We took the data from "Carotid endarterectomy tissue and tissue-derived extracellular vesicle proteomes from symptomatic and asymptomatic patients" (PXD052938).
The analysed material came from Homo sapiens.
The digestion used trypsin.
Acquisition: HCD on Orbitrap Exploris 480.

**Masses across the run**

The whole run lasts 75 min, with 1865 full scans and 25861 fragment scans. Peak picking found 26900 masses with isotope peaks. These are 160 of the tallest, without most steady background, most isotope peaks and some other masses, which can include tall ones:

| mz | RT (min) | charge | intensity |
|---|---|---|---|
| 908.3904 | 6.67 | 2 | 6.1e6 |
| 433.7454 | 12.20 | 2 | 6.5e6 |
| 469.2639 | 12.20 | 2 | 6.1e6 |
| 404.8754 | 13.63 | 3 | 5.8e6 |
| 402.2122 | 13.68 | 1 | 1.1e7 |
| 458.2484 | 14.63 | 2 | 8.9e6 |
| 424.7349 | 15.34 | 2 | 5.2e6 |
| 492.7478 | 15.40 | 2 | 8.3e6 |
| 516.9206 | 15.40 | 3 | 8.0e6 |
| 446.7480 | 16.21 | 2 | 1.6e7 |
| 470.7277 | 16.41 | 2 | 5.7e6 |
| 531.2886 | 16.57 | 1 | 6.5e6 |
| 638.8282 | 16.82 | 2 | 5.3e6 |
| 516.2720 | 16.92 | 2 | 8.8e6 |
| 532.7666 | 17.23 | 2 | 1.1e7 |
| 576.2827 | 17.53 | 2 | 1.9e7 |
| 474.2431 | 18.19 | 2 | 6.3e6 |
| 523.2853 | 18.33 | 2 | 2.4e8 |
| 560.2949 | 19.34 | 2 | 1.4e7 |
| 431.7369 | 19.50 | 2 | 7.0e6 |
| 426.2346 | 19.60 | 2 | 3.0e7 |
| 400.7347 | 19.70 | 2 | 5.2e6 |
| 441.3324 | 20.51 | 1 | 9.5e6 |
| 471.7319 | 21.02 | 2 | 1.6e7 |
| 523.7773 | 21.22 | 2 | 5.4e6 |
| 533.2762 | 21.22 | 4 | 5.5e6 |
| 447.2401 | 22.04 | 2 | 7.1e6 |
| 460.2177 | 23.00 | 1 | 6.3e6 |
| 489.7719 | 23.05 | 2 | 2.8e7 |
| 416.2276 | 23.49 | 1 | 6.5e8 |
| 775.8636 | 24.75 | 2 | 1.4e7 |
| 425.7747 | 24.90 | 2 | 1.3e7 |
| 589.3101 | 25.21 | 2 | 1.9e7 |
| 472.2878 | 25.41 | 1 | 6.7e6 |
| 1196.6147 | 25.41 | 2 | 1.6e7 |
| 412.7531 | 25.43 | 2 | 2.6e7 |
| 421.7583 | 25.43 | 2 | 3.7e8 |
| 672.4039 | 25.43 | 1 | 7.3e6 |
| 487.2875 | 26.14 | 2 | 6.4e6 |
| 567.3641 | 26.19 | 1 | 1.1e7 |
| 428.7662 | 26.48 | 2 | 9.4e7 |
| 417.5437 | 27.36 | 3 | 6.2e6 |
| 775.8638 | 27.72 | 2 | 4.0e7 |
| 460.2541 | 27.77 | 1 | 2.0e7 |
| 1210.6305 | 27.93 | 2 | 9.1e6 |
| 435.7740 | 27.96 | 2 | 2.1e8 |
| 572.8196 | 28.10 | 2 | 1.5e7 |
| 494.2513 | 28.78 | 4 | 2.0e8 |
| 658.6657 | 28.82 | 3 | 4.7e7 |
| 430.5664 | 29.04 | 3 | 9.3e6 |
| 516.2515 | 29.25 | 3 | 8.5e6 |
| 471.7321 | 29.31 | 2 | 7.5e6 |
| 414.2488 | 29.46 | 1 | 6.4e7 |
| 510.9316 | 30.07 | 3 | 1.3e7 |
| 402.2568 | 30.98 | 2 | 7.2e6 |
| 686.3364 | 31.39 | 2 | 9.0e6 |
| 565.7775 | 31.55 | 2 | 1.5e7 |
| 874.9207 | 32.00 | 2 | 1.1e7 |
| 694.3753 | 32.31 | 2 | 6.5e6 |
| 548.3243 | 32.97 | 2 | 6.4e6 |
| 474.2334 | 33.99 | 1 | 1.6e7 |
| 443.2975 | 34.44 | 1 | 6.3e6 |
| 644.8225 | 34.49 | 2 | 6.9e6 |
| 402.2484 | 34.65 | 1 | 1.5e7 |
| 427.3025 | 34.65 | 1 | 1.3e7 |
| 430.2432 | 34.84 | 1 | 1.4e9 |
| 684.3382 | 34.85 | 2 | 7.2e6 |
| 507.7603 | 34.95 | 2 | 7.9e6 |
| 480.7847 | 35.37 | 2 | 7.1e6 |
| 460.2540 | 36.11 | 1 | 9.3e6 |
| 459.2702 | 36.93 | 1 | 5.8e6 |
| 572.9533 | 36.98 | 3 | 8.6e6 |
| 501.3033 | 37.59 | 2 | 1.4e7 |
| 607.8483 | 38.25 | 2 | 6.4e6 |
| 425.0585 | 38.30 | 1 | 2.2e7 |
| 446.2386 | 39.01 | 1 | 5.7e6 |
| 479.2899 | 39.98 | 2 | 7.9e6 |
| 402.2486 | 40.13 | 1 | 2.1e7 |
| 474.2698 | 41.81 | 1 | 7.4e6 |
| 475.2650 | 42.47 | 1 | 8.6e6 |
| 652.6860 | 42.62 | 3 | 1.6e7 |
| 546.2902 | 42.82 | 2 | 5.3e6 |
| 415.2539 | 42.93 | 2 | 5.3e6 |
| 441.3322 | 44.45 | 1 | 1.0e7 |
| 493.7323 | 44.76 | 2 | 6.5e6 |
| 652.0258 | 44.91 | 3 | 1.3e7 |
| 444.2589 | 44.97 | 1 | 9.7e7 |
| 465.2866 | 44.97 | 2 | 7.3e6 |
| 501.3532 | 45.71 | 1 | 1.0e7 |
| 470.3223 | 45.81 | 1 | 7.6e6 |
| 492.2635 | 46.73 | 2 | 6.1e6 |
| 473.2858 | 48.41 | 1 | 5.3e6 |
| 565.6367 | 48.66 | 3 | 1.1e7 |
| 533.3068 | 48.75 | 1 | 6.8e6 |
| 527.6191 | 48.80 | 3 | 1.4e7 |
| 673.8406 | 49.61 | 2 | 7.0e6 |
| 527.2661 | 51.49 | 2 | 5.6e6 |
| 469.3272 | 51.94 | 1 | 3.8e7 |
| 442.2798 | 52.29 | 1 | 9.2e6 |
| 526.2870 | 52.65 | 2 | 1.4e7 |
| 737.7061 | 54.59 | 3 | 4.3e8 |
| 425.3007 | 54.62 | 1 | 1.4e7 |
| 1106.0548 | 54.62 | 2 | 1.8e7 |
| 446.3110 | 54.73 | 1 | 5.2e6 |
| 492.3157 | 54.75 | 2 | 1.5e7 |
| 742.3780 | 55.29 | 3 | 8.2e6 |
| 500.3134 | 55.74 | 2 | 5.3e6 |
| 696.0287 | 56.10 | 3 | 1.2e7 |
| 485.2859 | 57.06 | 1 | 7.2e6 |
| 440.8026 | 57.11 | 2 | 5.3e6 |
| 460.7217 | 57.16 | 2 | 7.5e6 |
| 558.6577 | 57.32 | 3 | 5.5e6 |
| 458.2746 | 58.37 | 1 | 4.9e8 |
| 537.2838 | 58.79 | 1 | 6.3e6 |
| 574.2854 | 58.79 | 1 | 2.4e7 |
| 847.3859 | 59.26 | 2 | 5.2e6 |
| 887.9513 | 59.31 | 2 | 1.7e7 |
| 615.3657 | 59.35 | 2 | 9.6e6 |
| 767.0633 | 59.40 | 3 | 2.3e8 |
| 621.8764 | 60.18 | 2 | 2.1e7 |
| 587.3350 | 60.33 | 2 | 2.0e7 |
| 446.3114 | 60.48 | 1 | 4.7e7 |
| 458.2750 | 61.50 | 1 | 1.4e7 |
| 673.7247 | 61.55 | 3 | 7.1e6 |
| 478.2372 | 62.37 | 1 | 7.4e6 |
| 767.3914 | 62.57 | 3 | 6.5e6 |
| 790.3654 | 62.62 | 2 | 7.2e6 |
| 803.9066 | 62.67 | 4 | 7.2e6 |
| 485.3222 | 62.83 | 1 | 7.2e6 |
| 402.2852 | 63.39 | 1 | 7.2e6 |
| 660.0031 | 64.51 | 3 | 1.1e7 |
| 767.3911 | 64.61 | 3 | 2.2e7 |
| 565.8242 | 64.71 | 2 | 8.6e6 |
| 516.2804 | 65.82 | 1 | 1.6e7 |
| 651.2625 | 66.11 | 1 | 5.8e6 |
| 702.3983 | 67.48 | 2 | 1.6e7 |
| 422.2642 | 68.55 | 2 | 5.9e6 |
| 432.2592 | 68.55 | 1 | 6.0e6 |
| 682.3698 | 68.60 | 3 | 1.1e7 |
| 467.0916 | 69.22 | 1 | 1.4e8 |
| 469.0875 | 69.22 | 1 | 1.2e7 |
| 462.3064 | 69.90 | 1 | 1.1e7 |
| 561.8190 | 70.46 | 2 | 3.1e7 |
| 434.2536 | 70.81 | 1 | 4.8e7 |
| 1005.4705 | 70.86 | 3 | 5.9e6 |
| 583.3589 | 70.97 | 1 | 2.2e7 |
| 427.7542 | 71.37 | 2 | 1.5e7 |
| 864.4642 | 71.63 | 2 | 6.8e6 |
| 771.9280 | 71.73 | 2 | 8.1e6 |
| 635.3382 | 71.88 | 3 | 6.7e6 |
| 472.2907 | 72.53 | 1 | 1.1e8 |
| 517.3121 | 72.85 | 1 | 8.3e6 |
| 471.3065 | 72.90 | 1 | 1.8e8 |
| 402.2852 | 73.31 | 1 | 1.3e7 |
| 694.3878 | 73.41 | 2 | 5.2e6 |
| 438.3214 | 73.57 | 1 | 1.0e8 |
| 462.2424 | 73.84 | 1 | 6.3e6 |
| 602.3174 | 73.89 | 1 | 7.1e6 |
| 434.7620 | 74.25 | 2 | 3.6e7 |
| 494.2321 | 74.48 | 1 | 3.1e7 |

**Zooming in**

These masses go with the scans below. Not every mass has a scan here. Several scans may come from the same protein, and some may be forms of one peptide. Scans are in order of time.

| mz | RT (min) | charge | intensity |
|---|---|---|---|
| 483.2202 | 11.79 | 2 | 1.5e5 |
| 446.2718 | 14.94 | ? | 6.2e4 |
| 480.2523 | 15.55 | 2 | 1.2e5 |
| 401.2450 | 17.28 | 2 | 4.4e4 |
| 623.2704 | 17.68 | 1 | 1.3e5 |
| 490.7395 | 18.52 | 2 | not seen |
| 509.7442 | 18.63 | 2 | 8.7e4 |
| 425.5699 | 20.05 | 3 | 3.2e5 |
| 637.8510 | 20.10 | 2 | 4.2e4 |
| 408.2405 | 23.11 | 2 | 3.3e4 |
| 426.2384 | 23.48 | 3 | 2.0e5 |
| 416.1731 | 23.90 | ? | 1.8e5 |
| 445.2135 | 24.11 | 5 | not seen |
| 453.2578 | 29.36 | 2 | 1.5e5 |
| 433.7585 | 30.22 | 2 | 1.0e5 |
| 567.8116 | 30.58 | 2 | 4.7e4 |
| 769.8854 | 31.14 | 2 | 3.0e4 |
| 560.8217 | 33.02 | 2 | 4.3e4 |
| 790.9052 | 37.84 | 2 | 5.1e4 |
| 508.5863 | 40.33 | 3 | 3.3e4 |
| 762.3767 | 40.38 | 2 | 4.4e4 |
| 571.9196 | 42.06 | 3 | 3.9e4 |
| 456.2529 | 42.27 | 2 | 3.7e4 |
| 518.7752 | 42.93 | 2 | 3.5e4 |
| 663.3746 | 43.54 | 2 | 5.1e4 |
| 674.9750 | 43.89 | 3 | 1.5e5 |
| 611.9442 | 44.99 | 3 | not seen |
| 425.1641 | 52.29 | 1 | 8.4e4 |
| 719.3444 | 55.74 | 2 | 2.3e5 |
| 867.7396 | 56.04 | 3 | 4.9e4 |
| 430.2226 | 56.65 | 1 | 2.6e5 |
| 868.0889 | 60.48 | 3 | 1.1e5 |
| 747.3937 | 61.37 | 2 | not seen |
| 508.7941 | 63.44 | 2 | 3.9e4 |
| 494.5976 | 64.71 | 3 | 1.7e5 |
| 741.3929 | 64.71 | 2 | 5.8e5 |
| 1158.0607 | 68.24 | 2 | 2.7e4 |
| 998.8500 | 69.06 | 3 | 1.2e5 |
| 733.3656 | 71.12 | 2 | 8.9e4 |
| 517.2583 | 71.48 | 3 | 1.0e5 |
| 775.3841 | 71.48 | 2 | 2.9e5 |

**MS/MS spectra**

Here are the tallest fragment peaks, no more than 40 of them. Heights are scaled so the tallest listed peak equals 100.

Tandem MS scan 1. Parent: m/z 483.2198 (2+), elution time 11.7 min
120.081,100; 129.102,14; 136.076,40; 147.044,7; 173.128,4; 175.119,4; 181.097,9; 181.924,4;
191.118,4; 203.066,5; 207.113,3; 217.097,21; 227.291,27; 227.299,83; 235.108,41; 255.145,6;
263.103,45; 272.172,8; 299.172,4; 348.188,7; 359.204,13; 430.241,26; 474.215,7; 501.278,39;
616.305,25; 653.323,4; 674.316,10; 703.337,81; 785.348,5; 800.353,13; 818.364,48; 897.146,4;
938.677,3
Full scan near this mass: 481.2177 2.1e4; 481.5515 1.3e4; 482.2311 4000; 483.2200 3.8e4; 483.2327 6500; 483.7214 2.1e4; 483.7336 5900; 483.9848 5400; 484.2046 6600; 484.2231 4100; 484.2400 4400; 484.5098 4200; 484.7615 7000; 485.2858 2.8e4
Assignment: FDSDAASPR (0.99)
Matched peaks: 120.081 -> imm F, 175.119 -> y1, 203.066 -> internal DS, 207.113 -> y4-NH3++, 235.108 -> a2, 255.145 -> y2-NH3, 263.103 -> b2, 272.172 -> y2, 359.204 -> y3, 430.241 -> y4, 474.215 -> parent-H2O++, 501.278 -> y5, 616.305 -> y6, 703.337 -> y7, 800.353 -> y8-H2O, 818.364 -> y8

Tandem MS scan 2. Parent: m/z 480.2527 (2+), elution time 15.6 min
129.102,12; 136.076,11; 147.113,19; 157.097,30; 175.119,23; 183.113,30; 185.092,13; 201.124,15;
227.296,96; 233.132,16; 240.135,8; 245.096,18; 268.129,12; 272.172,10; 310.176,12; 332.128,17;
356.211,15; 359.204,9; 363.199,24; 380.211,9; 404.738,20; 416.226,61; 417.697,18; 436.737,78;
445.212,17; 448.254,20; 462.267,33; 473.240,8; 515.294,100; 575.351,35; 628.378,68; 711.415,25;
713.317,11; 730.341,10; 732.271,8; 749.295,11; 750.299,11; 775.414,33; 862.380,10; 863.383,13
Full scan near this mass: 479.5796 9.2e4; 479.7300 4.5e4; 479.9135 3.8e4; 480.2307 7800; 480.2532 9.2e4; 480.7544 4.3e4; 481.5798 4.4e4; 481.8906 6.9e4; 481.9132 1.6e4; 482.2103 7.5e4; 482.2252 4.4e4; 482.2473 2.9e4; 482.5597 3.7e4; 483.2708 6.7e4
Assignment: SPM[+15.9949]IVGSPR (0.99)
Matched peaks: 157.097 -> a2, 175.119 -> y1, 185.092 -> b2, 245.096 -> internal PM[+15.9949], 268.129 -> b3-CH4SO, 272.172 -> y2, 332.128 -> b3, 359.204 -> y3, 404.738 -> y8-CH4SO++, 416.226 -> y4, 436.737 -> y8++, 445.212 -> b4, 448.254 -> parent-CH4SO++, 515.294 -> y5, 628.378 -> y6, 711.415 -> y7-CH4SO, 775.414 -> y7

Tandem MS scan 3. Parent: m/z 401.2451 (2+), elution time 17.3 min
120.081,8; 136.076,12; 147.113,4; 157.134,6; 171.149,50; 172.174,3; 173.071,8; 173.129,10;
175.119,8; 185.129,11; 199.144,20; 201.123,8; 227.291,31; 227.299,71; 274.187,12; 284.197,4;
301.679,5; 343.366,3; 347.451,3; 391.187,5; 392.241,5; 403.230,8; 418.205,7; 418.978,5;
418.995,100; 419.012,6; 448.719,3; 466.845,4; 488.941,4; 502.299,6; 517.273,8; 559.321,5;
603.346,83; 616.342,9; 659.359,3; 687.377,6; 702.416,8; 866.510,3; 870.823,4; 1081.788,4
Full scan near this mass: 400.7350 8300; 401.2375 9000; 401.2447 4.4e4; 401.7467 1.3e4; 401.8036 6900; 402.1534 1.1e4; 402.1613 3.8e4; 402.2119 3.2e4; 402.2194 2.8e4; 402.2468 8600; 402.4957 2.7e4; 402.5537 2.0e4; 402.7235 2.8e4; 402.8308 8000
Assignment: VVTVEVR (0.99)
Matched peaks: 171.149 -> a2, 175.119 -> y1, 199.144 -> b2, 274.187 -> y2, 392.241 -> parent-H2O++, 403.230 -> y3, 502.299 -> y4, 603.346 -> y5, 702.416 -> y6

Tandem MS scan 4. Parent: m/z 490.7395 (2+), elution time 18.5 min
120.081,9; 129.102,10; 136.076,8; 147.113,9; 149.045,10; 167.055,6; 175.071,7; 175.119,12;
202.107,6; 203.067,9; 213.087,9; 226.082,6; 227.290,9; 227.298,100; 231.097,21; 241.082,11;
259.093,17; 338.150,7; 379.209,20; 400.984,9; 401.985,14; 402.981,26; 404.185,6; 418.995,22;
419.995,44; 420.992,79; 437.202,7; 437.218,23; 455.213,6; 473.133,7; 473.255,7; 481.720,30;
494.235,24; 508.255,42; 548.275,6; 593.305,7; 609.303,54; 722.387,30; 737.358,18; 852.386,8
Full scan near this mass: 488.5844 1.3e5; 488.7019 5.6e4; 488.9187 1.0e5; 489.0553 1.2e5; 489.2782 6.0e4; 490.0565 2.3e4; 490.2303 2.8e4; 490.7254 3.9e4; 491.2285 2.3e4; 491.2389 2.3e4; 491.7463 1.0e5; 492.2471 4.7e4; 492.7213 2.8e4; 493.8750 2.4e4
Assignment: EELTAVM[+31.9898]R (0.90)
Matched peaks: 175.119 -> y1, 231.097 -> a2, 241.082 -> b2-H2O, 259.093 -> b2, 338.150 -> y2, 437.218 -> y3, 455.213 -> b4-H2O, 508.255 -> y4, 609.303 -> y5, 722.387 -> y6

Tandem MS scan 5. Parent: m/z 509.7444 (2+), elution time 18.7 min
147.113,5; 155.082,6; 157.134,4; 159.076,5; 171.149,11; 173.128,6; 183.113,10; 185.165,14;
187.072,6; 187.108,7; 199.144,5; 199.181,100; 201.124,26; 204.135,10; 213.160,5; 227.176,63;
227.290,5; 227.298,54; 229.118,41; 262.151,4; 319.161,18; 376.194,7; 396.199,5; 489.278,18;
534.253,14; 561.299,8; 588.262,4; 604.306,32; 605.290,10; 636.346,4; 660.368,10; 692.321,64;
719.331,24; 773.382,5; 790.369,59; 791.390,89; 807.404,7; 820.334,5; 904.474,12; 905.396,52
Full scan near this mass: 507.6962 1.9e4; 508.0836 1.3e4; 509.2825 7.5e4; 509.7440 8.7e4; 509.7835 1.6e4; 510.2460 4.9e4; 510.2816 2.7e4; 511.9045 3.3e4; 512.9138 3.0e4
Assignment: LDADDINSR (0.99)
Matched peaks: 201.124 -> a2, 229.118 -> b2, 262.151 -> y2, 376.194 -> y3, 489.278 -> y4, 604.306 -> y5, 719.331 -> y6, 790.369 -> y7, 905.396 -> y8

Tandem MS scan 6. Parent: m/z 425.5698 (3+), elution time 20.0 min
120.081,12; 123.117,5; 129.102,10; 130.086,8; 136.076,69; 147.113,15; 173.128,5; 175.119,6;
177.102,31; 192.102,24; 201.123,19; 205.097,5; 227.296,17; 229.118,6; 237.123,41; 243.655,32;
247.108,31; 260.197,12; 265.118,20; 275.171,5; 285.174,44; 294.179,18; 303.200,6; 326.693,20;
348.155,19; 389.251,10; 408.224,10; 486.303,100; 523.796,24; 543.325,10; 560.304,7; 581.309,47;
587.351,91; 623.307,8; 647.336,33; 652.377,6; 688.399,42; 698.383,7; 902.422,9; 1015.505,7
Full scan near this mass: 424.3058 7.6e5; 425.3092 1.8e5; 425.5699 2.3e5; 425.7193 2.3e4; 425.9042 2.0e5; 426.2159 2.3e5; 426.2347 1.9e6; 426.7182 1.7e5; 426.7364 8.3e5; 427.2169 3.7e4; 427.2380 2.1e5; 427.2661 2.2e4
Assignment: IDGTERETILK (0.99)
Matched peaks: 129.102 -> y1-H2O, 130.086 -> y1-NH3, 147.113 -> y1, 201.123 -> a2, 229.118 -> b2, 260.197 -> y2, 523.796 -> y9++, 581.309 -> y10++, 902.422 -> b8, 1015.505 -> b9
Likely interfering peptide: YTTPLTR (2+), giving 175.119 -> y1, 265.118 -> b2, 389.251 -> y3, 486.303 -> y4, 587.351 -> y5, 688.399 -> y6

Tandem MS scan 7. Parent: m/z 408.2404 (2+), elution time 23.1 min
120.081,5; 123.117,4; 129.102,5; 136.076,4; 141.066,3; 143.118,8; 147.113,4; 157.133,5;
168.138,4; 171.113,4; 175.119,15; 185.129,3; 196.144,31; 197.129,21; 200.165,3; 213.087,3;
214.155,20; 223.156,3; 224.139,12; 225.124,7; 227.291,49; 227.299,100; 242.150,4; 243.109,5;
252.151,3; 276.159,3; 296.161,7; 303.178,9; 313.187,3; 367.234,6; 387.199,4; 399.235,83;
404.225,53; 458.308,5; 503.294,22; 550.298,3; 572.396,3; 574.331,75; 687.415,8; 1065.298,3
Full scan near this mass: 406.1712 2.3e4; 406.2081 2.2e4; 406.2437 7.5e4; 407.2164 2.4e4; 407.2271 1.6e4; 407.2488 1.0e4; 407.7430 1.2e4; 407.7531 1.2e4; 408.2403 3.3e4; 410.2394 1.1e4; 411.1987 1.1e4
Assignment: QLAVTQR (0.99)
Matched peaks: 143.118 -> internal AV-CO, 157.133 -> internal LA-CO, 171.113 -> internal AV, 175.119 -> y1, 185.129 -> internal LA, 214.155 -> a2, 224.139 -> b2-H2O, 225.124 -> b2-NH3, 242.150 -> b2, 252.151 -> y4++, 296.161 -> b3-NH3, 303.178 -> y2, 313.187 -> b3, 387.199 -> y3-NH3, 399.235 -> parent-H2O++, 404.225 -> y3, 503.294 -> y4, 574.331 -> y5, 687.415 -> y6

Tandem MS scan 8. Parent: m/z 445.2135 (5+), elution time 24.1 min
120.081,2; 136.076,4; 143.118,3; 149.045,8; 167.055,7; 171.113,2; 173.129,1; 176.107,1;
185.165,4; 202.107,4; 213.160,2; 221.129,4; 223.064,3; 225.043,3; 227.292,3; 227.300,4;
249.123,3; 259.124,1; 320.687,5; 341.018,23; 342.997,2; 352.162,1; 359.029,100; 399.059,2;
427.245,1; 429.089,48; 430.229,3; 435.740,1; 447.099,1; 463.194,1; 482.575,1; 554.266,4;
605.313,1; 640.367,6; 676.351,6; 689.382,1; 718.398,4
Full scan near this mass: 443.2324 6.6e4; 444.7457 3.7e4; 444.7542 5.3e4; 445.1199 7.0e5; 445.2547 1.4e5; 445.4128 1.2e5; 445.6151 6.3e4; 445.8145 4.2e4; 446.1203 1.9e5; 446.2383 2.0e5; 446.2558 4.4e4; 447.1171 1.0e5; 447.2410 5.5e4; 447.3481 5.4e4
Assignment: YGNQVSEHTLGTVHTHSAHF (0.50)
Matched peaks: 120.081 -> imm F, 136.076 -> imm Y, 463.194 -> b4, 554.266 -> y15+++

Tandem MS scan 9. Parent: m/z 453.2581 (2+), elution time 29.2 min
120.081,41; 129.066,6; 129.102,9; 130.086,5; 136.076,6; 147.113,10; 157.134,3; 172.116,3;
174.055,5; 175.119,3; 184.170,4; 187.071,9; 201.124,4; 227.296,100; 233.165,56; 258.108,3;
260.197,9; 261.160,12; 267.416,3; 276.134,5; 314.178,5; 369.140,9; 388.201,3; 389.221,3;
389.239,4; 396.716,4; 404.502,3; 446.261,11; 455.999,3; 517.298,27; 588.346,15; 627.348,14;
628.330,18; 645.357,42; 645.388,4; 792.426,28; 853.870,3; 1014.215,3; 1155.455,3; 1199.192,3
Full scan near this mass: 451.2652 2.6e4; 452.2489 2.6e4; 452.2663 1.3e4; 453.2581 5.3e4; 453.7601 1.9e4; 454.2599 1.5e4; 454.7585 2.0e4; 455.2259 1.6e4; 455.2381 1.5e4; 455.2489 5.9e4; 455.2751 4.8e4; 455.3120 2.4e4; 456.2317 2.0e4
Assignment: LFQAGELK (0.99)
Matched peaks: 120.081 -> imm F, 129.066 -> internal AG, 129.102 -> y1-H2O, 130.086 -> y1-NH3, 147.113 -> y1, 187.071 -> internal GE, 233.165 -> a2, 258.108 -> internal AGE, 260.197 -> y2, 261.160 -> b2, 276.134 -> internal FQ, 314.178 -> y6-H2O++, 388.201 -> y7-NH3++, 389.221 -> b3, 389.239 -> y3, 396.716 -> y7++, 446.261 -> y4, 517.298 -> y5, 627.348 -> y6-H2O, 628.330 -> y6-NH3, 645.357 -> y6, 792.426 -> y7

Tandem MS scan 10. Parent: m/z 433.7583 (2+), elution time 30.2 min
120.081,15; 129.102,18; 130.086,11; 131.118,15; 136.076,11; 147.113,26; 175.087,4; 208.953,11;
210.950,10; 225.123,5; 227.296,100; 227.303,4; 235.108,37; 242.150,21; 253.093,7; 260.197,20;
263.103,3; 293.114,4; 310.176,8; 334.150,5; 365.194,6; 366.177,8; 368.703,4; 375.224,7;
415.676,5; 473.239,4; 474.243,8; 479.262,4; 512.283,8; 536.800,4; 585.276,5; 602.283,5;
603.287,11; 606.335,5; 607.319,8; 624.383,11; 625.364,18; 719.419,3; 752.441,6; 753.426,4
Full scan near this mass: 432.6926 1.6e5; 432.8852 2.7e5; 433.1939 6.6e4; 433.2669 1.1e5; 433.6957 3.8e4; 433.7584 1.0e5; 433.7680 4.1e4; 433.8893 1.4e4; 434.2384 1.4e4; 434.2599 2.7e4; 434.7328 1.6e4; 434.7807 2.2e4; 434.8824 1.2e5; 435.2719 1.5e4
Assignment: LQLHDLK (0.99)
Matched peaks: 129.102 -> y1-H2O, 130.086 -> y1-NH3, 147.113 -> y1, 225.123 -> b2-NH3, 242.150 -> b2, 260.197 -> y2, 366.177 -> internal LHD, 368.703 -> y6-NH3++, 375.224 -> y3, 479.262 -> internal LHDL, 512.283 -> y4, 607.319 -> b5, 625.364 -> y5, 753.426 -> y6

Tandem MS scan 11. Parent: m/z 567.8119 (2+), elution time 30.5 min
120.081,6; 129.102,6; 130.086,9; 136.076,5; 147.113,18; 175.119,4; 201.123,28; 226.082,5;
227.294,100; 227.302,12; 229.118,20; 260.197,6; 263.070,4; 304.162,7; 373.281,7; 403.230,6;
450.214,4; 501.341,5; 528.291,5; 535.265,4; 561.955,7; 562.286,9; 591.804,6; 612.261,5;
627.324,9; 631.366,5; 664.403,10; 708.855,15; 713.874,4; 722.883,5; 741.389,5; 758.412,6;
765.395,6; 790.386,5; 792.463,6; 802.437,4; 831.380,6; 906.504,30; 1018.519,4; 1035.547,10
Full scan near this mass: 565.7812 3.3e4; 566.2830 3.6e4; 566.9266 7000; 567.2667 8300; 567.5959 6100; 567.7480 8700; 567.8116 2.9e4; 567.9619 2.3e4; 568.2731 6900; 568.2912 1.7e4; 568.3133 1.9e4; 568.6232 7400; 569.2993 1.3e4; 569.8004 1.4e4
Assignment: VENQYQLLK (0.99)
Matched peaks: 129.102 -> y1-H2O, 130.086 -> y1-NH3, 136.076 -> imm Y, 147.113 -> y1, 201.123 -> a2, 229.118 -> b2, 260.197 -> y2, 373.281 -> y3, 501.341 -> y4, 664.403 -> y5, 792.463 -> y6, 906.504 -> y7, 1018.519 -> y8-NH3, 1035.547 -> y8

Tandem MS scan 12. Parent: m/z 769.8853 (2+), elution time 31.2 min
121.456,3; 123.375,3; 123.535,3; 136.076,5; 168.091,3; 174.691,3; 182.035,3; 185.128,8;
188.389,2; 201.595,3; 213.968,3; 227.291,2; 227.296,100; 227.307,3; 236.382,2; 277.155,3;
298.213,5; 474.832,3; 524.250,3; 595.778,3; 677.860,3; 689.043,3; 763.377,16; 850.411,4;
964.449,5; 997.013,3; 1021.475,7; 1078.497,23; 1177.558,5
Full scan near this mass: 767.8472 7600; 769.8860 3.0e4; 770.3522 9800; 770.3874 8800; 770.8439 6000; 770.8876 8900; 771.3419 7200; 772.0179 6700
Assignment: LAIYGGNSPAAM[+15.9949]TTR (0.98)
Matched peaks: 136.076 -> imm Y, 185.128 -> b2, 298.213 -> b3, 524.250 -> y4, 763.377 -> y7, 850.411 -> y8, 964.449 -> y9, 1021.475 -> y10, 1078.497 -> y11, 1177.558 -> y12-CH4SO

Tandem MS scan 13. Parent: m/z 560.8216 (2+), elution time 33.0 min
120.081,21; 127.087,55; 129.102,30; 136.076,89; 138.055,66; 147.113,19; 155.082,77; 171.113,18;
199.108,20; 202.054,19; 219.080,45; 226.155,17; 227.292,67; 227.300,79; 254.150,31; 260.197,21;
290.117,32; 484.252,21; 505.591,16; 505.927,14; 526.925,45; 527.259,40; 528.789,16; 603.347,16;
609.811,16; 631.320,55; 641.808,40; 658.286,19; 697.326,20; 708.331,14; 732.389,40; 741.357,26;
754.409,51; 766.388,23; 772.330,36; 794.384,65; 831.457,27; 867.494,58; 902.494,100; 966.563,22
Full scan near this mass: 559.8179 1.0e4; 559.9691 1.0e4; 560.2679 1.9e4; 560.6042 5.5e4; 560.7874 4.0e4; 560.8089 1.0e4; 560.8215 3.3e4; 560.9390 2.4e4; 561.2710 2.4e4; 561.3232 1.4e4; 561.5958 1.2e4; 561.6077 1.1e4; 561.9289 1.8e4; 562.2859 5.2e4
Assignment: GPVLQ[+0.9840]LHDLK (0.98)
Matched peaks: 127.087 -> a2, 129.102 -> y1-H2O, 147.113 -> y1, 155.082 -> b2, 226.155 -> a3, 254.150 -> b3, 260.197 -> y2, 754.409 -> y6, 867.494 -> y7, 966.563 -> y8

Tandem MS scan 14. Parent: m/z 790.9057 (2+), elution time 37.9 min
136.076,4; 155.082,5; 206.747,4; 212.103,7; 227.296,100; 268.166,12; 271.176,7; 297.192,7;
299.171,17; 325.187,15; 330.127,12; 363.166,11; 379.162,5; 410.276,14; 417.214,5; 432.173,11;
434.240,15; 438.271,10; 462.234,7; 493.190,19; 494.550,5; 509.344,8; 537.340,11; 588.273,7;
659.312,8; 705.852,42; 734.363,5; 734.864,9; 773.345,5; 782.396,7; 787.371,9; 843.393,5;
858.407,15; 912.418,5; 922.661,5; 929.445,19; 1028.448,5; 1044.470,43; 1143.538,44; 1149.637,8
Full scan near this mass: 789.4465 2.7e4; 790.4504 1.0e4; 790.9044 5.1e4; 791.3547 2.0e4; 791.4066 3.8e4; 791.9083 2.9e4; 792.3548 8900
Assignment: LGPGLVDAAQARPSDN (0.99)
Matched peaks: 155.082 -> internal GP, 212.103 -> internal GPG, 268.166 -> b3, 297.192 -> a4, 325.187 -> b4, 410.276 -> a5, 432.173 -> y4, 438.271 -> b5, 509.344 -> a6, 537.340 -> b6, 588.273 -> y5, 659.312 -> y6, 705.852 -> y14++, 734.363 -> y15++, 734.864 -> y15++ 13C, 782.396 -> parent-NH3++, 787.371 -> y7, 858.407 -> y8, 912.418 -> y9-NH3, 929.445 -> y9, 1044.470 -> y10, 1143.538 -> y11, 1149.637 -> b12

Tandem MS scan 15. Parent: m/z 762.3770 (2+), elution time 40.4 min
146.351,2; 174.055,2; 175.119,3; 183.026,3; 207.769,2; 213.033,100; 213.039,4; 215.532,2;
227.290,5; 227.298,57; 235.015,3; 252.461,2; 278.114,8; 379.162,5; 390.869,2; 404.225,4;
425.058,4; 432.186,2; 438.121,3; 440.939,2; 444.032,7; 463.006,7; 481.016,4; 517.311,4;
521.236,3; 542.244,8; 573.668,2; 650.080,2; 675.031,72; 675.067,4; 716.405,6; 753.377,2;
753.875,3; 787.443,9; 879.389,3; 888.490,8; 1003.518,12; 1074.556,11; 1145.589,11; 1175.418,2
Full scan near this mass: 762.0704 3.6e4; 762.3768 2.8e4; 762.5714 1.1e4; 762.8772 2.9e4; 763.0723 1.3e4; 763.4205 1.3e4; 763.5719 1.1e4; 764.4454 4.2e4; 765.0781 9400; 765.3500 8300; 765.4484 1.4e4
Assignment: SW[+3.9949]TAADTAAQITQR (0.90)
Matched peaks: 175.119 -> y1, 278.114 -> b2, 379.162 -> b3, 404.225 -> y3, 432.186 -> b4-H2O, 517.311 -> y4, 521.236 -> b5, 716.405 -> y6, 753.377 -> parent-H2O++, 753.875 -> parent-H2O++ 13C, 787.443 -> y7, 879.389 -> b9, 888.490 -> y8, 1003.518 -> y9, 1074.556 -> y10, 1145.589 -> y11

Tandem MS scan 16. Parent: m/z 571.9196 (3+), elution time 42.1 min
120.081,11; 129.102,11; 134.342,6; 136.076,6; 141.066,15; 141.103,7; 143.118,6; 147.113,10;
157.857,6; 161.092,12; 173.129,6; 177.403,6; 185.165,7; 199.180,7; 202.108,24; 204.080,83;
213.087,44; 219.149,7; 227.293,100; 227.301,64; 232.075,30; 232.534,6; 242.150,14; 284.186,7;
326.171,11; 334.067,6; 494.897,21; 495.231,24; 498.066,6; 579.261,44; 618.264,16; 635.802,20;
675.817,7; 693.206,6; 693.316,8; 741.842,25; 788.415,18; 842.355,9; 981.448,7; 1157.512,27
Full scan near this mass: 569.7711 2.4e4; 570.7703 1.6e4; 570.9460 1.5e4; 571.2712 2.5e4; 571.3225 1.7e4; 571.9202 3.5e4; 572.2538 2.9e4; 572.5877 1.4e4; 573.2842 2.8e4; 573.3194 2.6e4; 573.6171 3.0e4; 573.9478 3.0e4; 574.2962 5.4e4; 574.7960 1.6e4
Assignment: C[+57.0215]APDLPAFSHGGFSHN (0.90)
Matched peaks: 120.081 -> imm F, 204.080 -> a2, 232.075 -> b2, 326.171 -> internal PDL, 494.897 -> y14+++, 495.231 -> y14+++ 13C, 579.261 -> y11++, 618.264 -> y6, 635.802 -> y12++, 693.316 -> y13++, 741.842 -> y14++, 842.355 -> y8, 1157.512 -> y11

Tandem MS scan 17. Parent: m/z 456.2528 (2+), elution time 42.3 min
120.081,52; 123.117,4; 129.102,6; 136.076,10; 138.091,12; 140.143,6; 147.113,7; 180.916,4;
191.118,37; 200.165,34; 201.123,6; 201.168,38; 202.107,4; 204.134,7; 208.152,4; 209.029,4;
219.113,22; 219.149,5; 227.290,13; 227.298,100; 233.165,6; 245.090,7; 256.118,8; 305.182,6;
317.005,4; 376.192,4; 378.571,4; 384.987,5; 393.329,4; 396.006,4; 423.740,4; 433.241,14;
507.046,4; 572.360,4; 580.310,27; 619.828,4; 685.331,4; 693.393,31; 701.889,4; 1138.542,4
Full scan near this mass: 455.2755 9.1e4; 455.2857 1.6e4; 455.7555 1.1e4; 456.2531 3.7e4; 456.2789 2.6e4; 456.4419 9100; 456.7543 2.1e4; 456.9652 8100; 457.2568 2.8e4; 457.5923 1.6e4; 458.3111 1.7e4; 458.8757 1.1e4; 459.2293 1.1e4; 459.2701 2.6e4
Assignment: AFLFGATGK (0.99)
Matched peaks: 120.081 -> imm F, 129.102 -> y1-H2O, 147.113 -> y1, 191.118 -> a2, 204.134 -> y2, 219.113 -> b2, 305.182 -> y3, 433.241 -> y5, 580.310 -> y6, 693.393 -> y7

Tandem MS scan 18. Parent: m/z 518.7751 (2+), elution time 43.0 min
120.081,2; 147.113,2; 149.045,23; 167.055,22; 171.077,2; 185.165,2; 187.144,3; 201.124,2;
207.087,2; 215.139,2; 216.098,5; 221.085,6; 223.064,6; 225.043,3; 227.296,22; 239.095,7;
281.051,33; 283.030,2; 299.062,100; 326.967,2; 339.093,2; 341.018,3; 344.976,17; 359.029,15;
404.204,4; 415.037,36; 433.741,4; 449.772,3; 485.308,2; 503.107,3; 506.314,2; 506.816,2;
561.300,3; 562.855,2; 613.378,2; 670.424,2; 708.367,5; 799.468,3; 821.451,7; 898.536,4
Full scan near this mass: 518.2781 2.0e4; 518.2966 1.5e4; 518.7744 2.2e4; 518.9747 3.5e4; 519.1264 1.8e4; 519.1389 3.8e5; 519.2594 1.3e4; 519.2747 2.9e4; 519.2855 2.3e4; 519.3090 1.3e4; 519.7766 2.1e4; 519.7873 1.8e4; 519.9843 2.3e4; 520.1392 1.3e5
Assignment: SQLFADLSR (0.55)
Matched peaks: 120.081 -> imm F, 216.098 -> b2, 561.300 -> y5, 708.367 -> y6, 821.451 -> y7

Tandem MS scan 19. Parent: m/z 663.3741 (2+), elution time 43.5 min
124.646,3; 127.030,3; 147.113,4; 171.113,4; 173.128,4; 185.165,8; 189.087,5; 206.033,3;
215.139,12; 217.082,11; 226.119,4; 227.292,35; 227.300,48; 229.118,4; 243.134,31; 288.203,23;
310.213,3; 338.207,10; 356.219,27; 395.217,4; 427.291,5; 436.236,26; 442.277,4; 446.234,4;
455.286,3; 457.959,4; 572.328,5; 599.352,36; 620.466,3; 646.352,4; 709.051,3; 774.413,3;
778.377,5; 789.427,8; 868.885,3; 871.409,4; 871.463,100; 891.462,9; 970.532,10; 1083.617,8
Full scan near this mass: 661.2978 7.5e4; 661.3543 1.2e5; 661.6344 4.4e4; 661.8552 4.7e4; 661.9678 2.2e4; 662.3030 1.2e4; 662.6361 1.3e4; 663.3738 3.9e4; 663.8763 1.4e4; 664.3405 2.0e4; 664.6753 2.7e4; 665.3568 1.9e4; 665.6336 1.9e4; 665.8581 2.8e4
Assignment: ELLVPQAEVTAR (0.90)
Matched peaks: 215.139 -> a2, 226.119 -> internal PQ, 229.118 -> internal EV, 243.134 -> b2, 310.213 -> internal LVP, 338.207 -> b3-H2O, 356.219 -> b3, 427.291 -> a4, 436.236 -> y8++, 455.286 -> b4, 646.352 -> y6, 774.413 -> y7, 871.463 -> y8, 970.532 -> y9, 1083.617 -> y10

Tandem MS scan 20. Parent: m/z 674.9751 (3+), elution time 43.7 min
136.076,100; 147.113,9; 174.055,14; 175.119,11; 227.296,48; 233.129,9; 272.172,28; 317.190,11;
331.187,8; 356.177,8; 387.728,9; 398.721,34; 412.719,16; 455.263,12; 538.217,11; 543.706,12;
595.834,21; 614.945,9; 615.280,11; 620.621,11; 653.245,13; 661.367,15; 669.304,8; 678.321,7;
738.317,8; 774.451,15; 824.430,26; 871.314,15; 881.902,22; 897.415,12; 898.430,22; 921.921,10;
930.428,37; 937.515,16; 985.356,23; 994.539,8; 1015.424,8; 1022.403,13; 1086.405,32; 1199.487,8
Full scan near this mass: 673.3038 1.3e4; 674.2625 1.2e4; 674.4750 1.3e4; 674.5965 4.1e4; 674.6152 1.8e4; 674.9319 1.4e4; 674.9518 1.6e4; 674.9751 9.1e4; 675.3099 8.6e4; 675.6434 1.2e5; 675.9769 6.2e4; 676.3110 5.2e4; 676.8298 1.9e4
Assignment: no confident match

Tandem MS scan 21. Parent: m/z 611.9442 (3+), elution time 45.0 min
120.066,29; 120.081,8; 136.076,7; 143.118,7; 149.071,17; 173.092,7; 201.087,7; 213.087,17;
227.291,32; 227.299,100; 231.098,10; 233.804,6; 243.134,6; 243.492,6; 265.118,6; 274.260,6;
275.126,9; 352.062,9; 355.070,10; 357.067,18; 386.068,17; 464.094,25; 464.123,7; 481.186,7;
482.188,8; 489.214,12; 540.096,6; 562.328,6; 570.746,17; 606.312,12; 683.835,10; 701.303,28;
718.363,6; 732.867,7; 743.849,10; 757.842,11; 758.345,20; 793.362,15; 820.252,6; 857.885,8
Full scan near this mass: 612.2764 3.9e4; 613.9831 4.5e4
Assignment: HHSDLYSHYFGGLAET (0.90)
Matched peaks: 120.066 -> y1, 120.081 -> imm F, 136.076 -> imm Y, 231.098 -> y2-H2O, 275.126 -> b2, 489.214 -> b8++, 570.746 -> b9++, 701.303 -> b12++, 757.842 -> b13++, 793.362 -> b14++, 857.885 -> b15++

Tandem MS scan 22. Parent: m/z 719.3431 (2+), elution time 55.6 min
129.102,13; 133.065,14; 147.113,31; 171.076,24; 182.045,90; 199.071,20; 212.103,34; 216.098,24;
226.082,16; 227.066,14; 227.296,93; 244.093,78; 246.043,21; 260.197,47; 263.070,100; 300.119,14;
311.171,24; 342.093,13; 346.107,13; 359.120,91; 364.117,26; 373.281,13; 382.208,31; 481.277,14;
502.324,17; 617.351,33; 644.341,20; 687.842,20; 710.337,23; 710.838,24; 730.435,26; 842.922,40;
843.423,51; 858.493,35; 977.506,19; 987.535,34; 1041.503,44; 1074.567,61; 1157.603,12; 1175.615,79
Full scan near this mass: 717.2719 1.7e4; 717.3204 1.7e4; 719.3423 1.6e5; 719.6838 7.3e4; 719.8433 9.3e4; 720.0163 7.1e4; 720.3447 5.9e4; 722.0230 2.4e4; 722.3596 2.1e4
Assignment: DM[+15.9949]TSEQLDEILK (0.99)
Matched peaks: 129.102 -> y1-H2O, 147.113 -> y1, 199.071 -> b2-CH4SO, 260.197 -> y2, 263.070 -> b2, 300.119 -> b3-CH4SO, 346.107 -> b3-H2O, 364.117 -> b3, 373.281 -> y3, 502.324 -> y4, 617.351 -> y5, 710.337 -> parent-H2O++, 710.838 -> parent-H2O++ 13C, 730.435 -> y6, 858.493 -> y7, 987.535 -> y8, 1074.567 -> y9, 1157.603 -> y10-H2O, 1175.615 -> y10

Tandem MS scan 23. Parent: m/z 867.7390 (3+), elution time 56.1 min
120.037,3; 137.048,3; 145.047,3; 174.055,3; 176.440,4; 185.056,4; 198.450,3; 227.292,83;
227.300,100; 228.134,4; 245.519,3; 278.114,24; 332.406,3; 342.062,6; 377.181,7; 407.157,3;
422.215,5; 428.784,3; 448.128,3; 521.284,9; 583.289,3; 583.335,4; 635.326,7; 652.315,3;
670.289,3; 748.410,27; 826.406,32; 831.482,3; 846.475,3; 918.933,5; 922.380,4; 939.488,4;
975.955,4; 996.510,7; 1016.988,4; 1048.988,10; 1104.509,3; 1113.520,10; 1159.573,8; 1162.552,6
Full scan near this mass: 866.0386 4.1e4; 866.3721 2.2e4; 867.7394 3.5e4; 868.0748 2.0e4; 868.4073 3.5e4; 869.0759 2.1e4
Assignment: SW[+3.9949]VQFNSNSQLM[+15.9949]YGLPDSSHVGK (0.40)
Matched peaks: 278.114 -> b2, 377.181 -> b3, 652.315 -> b5, 826.406 -> y8, 939.488 -> y9, 996.510 -> y10, 1016.988 -> y19-CH4SO++, 1048.988 -> y19++, 1104.509 -> y20-NH3++, 1159.573 -> y11, 1162.552 -> y21++

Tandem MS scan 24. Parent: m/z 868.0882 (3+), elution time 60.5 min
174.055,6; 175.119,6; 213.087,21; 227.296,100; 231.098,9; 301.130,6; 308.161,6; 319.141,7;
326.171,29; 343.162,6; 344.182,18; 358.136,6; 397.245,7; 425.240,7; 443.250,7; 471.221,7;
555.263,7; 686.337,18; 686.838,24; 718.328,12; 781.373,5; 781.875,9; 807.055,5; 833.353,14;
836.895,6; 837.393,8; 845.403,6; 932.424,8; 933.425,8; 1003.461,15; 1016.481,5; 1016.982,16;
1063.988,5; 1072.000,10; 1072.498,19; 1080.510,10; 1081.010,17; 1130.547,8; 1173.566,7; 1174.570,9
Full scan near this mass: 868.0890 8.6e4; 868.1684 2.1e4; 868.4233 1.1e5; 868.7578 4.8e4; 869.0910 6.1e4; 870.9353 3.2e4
Assignment: ETLVQDNIQW[+3.9949]PTGLAVDYHNER (0.85)
Matched peaks: 175.119 -> y1, 213.087 -> b2-H2O, 231.098 -> b2, 301.130 -> internal YH, 319.141 -> internal QW[+3.9949], 326.171 -> b3-H2O, 343.162 -> internal VQD, 344.182 -> b3, 358.136 -> internal QDN, 425.240 -> b4-H2O, 443.250 -> b4, 471.221 -> internal QDNI, 555.263 -> y4, 686.337 -> b6, 718.328 -> y5, 781.373 -> y13++, 781.875 -> y13++ 13C, 833.353 -> y6, 836.895 -> y14-NH3++, 837.393 -> y14-NH3++ 13C, 845.403 -> y14++, 932.424 -> y7, 933.425 -> y7 13C, 1003.461 -> y8, 1016.481 -> y17++, 1072.000 -> y18-NH3++, 1072.498 -> y18-NH3++ 13C, 1080.510 -> y18++, 1081.010 -> y18++ 13C, 1173.566 -> y10, 1174.570 -> y10 13C

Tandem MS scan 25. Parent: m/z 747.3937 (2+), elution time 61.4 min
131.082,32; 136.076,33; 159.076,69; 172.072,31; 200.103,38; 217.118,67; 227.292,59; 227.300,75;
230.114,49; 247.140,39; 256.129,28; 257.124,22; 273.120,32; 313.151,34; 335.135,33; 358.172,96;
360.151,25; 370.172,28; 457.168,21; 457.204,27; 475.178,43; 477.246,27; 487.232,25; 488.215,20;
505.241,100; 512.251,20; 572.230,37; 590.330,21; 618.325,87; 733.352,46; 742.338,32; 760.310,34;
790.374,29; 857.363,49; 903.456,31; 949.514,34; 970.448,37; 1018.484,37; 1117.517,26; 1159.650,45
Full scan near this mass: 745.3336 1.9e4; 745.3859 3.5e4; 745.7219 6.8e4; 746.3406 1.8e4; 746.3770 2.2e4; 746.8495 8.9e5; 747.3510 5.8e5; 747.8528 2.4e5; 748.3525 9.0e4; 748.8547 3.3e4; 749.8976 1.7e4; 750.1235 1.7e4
Assignment: no peptide assigned

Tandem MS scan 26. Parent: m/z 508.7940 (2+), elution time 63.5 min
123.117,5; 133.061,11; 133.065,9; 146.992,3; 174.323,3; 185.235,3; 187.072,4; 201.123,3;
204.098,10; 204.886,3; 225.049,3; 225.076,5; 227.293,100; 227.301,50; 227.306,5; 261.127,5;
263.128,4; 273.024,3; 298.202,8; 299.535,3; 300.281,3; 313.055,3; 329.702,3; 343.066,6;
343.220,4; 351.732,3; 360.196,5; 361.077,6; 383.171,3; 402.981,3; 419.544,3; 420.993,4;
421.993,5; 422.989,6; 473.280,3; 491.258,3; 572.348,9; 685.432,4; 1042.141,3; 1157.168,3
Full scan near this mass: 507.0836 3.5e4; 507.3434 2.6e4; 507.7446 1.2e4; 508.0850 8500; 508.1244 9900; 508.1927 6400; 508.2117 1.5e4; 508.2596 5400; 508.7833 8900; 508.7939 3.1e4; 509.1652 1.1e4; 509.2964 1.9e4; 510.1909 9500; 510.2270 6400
Assignment: M[+15.9949]LVVLLQAN (0.98)
Matched peaks: 133.061 -> y1, 187.072 -> y2-NH3, 204.098 -> y2, 261.127 -> b2, 360.196 -> b3, 572.348 -> b5, 685.432 -> b6

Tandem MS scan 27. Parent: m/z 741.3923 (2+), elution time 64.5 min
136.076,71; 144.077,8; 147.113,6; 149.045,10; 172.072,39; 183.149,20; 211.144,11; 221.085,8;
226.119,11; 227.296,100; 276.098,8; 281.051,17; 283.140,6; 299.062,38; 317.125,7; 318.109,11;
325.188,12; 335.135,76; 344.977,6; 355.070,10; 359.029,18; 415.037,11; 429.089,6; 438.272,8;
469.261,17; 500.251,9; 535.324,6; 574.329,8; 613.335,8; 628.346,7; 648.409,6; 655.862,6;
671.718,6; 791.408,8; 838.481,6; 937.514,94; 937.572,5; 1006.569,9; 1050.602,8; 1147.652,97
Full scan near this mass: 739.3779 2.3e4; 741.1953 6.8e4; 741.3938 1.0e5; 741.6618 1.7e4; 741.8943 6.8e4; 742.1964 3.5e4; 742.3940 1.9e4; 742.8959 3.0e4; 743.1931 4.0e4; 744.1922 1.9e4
Assignment: NGYPIPQVIW[+3.9949]YK (0.90)
Matched peaks: 136.076 -> imm Y, 144.077 -> a2, 147.113 -> y1, 172.072 -> b2, 183.149 -> internal PI-CO, 211.144 -> internal PI, 226.119 -> internal PQ, 317.125 -> b3-H2O, 318.109 -> b3-NH3, 325.188 -> internal PQV, 335.135 -> b3, 438.272 -> internal IPQV, 469.261 -> y7++, 500.251 -> y3, 535.324 -> internal PIPQV, 574.329 -> y9++, 613.335 -> y4, 628.346 -> internal PQVIW[+3.9949], 648.409 -> internal PIPQVI, 655.862 -> y10++, 791.408 -> internal PQVIW[+3.9949]Y, 937.514 -> y7, 1050.602 -> y8, 1147.652 -> y9

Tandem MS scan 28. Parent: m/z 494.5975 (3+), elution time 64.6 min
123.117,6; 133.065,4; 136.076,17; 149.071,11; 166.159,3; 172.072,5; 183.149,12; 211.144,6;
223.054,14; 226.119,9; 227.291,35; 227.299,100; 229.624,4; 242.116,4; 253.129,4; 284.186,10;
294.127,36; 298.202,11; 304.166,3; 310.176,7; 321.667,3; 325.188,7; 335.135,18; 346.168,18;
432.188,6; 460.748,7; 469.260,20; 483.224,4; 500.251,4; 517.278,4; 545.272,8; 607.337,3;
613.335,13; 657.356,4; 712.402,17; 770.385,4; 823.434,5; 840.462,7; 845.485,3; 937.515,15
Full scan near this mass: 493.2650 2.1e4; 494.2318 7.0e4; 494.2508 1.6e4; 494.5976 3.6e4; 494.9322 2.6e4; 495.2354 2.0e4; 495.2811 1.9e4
The same neutral mass as scan 27, in a different charge state and at about the same time. Recurring here: that scan's b2, b3, y3, y4, y7 and y7++.
Assignment: NGYPIPQVIW[+3.9949]YK (0.90)
Matched peaks: 136.076 -> imm Y, 172.072 -> b2, 242.116 -> y3-NH3++, 310.176 -> y2, 325.188 -> internal PQV, 335.135 -> b3, 432.188 -> b4, 460.748 -> y7-NH3++, 469.260 -> y7++, 483.224 -> y3-NH3, 500.251 -> y3, 517.278 -> a5, 545.272 -> b5, 613.335 -> y4, 712.402 -> y5, 770.385 -> b7, 823.434 -> y6-NH3, 840.462 -> y6, 937.515 -> y7

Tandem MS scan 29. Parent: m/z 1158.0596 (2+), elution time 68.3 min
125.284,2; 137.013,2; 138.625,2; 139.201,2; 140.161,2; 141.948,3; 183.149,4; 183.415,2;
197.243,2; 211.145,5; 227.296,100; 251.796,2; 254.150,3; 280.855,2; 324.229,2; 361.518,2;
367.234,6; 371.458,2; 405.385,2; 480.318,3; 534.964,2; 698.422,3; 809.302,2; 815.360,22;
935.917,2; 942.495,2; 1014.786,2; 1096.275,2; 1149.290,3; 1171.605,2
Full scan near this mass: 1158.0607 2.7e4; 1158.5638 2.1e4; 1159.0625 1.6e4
Assignment: GVPIIFADELDDSKPPPSSSM[+15.9949]P (0.45) or GVPIIFADELDDSKPPP[+15.9949]SSSMP (0.10) or GVPIIFADELDDSKPPPSSSMP[+15.9949] (0.10) or GVPIIFADELDDSKP[+15.9949]PPSSSMP (0.10)
Matched peaks, assuming the first: 254.150 -> b3, 367.234 -> b4, 480.318 -> b5, 698.422 -> b7, 815.360 -> y8, 942.495 -> b9

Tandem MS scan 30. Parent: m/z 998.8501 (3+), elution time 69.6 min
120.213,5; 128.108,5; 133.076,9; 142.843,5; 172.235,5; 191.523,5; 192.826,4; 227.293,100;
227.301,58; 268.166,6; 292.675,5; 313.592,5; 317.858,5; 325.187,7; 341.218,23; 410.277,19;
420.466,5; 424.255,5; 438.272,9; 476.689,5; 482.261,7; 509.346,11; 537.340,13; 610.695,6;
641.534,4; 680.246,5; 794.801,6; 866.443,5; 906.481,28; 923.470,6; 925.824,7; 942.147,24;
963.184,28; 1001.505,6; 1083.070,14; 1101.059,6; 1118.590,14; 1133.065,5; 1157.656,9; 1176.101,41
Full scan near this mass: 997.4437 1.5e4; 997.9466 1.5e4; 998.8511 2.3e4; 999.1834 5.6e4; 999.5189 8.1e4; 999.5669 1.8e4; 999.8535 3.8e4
Assignment: LGPGLVDAAQARP[+15.9949]SDNC[+57.0215]VFSVELQLPPK (0.35)
Matched peaks: 268.166 -> b3, 325.187 -> b4, 341.218 -> y3, 410.277 -> a5, 438.272 -> b5, 509.346 -> a6, 537.340 -> b6, 942.147 -> y26+++, 1001.505 -> y17++, 1101.059 -> y19++, 1157.656 -> y10

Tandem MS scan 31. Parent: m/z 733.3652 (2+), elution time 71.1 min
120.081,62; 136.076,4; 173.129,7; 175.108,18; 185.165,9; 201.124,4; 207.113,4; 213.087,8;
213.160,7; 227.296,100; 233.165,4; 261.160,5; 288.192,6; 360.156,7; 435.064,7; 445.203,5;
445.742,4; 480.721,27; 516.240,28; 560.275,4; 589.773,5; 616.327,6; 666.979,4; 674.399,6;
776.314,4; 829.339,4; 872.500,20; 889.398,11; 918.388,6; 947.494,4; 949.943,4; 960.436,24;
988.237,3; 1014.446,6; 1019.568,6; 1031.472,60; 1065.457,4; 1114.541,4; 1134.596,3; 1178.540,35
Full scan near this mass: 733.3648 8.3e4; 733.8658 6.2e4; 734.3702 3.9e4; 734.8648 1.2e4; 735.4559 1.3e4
Assignment: LLEM[+15.9949]EEQAAFLVG (0.90)
Matched peaks: 120.081 -> imm F, 175.108 -> y2, 185.165 -> internal LV-CO, 213.160 -> internal LV, 233.165 -> internal FL-CO, 261.160 -> internal FL, 288.192 -> y3, 889.398 -> b7, 960.436 -> b8, 1014.446 -> b9-NH3, 1031.472 -> b9, 1114.541 -> b10-CH4SO, 1178.540 -> b10

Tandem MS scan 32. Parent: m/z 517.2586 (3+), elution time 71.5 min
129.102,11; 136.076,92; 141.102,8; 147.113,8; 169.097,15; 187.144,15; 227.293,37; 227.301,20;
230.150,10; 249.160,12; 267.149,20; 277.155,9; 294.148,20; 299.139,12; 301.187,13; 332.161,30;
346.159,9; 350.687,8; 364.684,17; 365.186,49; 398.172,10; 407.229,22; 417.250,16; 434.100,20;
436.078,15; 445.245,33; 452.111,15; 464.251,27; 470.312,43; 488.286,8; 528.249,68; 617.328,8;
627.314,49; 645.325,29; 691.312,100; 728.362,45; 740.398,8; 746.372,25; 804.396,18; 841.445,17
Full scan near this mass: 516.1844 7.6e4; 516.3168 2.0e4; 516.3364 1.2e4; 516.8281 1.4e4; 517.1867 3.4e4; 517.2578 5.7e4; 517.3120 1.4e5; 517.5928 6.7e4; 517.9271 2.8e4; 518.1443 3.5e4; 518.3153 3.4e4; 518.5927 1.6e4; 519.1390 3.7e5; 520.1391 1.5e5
Assignment: PAYLAETLYYAM[+15.9949]K (0.99)
Matched peaks: 129.102 -> y1-H2O, 136.076 -> imm Y, 141.102 -> a2, 147.113 -> y1, 169.097 -> b2, 230.150 -> y2-CH4SO, 249.160 -> internal YL-CO, 277.155 -> internal YL, 294.148 -> y2, 301.187 -> y3-CH4SO, 332.161 -> b3, 346.159 -> y5++, 365.186 -> y3, 398.172 -> internal YYA, 417.250 -> a4, 445.245 -> b4, 464.251 -> y4-CH4SO, 528.249 -> y4, 617.328 -> a6, 627.314 -> b6-H2O, 645.325 -> b6, 691.312 -> y5, 728.362 -> b7-H2O, 740.398 -> y6-CH4SO, 746.372 -> b7, 804.396 -> y6, 841.445 -> b8-H2O

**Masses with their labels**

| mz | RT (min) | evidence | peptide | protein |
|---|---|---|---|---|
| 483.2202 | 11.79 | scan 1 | FDSDAASPR | HLA-B (or a close relative) |
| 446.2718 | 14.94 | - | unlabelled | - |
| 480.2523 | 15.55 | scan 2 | SPM[+15.9949]IVGSPR | MYADM |
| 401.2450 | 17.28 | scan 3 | VVTVEVR | SDK1 |
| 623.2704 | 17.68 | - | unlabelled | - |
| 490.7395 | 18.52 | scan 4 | EELTAVM[+31.9898]R | AOC3 (or a close relative) |
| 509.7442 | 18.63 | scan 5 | LDADDINSR | AQP1 |
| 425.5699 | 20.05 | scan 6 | IDGTERETILK | LRP1 (or a close relative) |
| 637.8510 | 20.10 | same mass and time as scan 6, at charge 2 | IDGTERETILK | LRP1 (or a close relative) |
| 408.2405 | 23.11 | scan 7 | QLAVTQR | AOC3 |
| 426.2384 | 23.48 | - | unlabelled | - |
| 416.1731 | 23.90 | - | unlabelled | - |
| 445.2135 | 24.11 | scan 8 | YGNQVSEHTLGTVHTHSAHF (only a guess) | AOC3, if the peptide is right |
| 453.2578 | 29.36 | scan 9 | LFQAGELK | ANXA5 |
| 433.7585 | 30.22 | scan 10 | LQLHDLK | MCAM |
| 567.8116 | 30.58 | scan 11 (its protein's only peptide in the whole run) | VENQYQLLK | IKBIP (or a close relative) (rests on one peptide) |
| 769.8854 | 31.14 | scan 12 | LAIYGGNSPAAM[+15.9949]TTR | AOC3 |
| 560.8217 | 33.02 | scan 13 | GPVLQ[+0.9840]LHDLK | MCAM |
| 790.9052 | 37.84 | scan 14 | LGPGLVDAAQARPSDN | AOC3 |
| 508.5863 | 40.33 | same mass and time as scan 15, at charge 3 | SW[+3.9949]TAADTAAQITQR | HLA-B (or a close relative) |
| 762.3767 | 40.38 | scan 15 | SW[+3.9949]TAADTAAQITQR | HLA-B (or a close relative) |
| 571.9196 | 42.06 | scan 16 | C[+57.0215]APDLPAFSHGGFSHN | AOC3 |
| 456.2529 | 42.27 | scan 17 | AFLFGATGK | AOC3 |
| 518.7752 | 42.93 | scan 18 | SQLFADLSR (uncertain) | AOC3 (or a close relative), if the peptide is right |
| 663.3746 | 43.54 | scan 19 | ELLVPQAEVTAR | SDK1 |
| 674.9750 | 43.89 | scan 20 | unlabelled | - |
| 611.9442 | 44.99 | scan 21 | HHSDLYSHYFGGLAET | AOC3 |
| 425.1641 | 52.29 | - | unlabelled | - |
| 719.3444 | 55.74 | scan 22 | DM[+15.9949]TSEQLDEILK | ATP1A2 |
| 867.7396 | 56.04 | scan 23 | SW[+3.9949]VQFNSNSQLM[+15.9949]YGLPDSSHVGK (only a guess) | DAG1, if the peptide is right |
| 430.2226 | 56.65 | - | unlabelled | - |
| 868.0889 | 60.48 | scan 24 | ETLVQDNIQW[+3.9949]PTGLAVDYHNER | LRP1 |
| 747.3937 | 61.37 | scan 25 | unlabelled | - |
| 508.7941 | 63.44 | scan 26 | M[+15.9949]LVVLLQAN | ANXA5 |
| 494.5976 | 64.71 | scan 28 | NGYPIPQVIW[+3.9949]YK | MCAM |
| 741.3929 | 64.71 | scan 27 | NGYPIPQVIW[+3.9949]YK | MCAM |
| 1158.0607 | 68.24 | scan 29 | GVPIIFADELDDSKPPPSSSM[+15.9949]P (only a guess) | DAG1, if the peptide is right |
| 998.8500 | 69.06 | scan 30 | LGPGLVDAAQARP[+15.9949]SDNC[+57.0215]VFSVELQLPPK (only a guess) | AOC3, if the peptide is right |
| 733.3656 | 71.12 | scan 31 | LLEM[+15.9949]EEQAAFLVG | AOC3 |
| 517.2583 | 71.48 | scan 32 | PAYLAETLYYAM[+15.9949]K | ANXA5 |
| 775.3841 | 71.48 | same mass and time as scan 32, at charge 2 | PAYLAETLYYAM[+15.9949]K | ANXA5 |

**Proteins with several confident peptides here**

- Scans 1 and 15: 2 peptides of HLA class I histocompatibility antigen, B alpha chain (HLA-B, P01889). These scans cover residues 60-68 and 156-169 of its 362 residues. Each could also come from a close relative.
- Scans 3 and 19: 2 peptides of Protein sidekick-1 (SDK1, Q7Z5N4). These scans cover residues 1482-1493 and 1851-1857 of its 2213 residues.
- Scans 4, 7, 12, 14, 16, 17, 21 and 31: 8 peptides of Amine oxidase [copper-containing] 3 (AOC3, Q16853). These scans cover residues 66-73, 79-94, 369-383, 443-458, 498-506, 568-580, 631-637 and 748-763 of its 763 residues. 1 of the peptides could also come from a close relative. Scans 8, 18 and 30 may belong here too.
- Scans 6 and 24: 2 peptides of Prolow-density lipoprotein receptor-related protein 1 (LRP1, Q07954). These scans cover residues 588-598 and 4037-4058 of its 4544 residues. 1 of the peptides could also come from a close relative.
- Scans 9, 26 and 32: 3 peptides of Annexin A5 (ANXA5, P08758). These scans cover residues 152-160, 179-186 and 248-260 of its 320 residues.
- Scans 10, 13, 27 and 28: 3 peptides of Cell surface glycoprotein MUC18 (MCAM, P43121). These scans cover residues 165-176 and 389-398 of its 646 residues.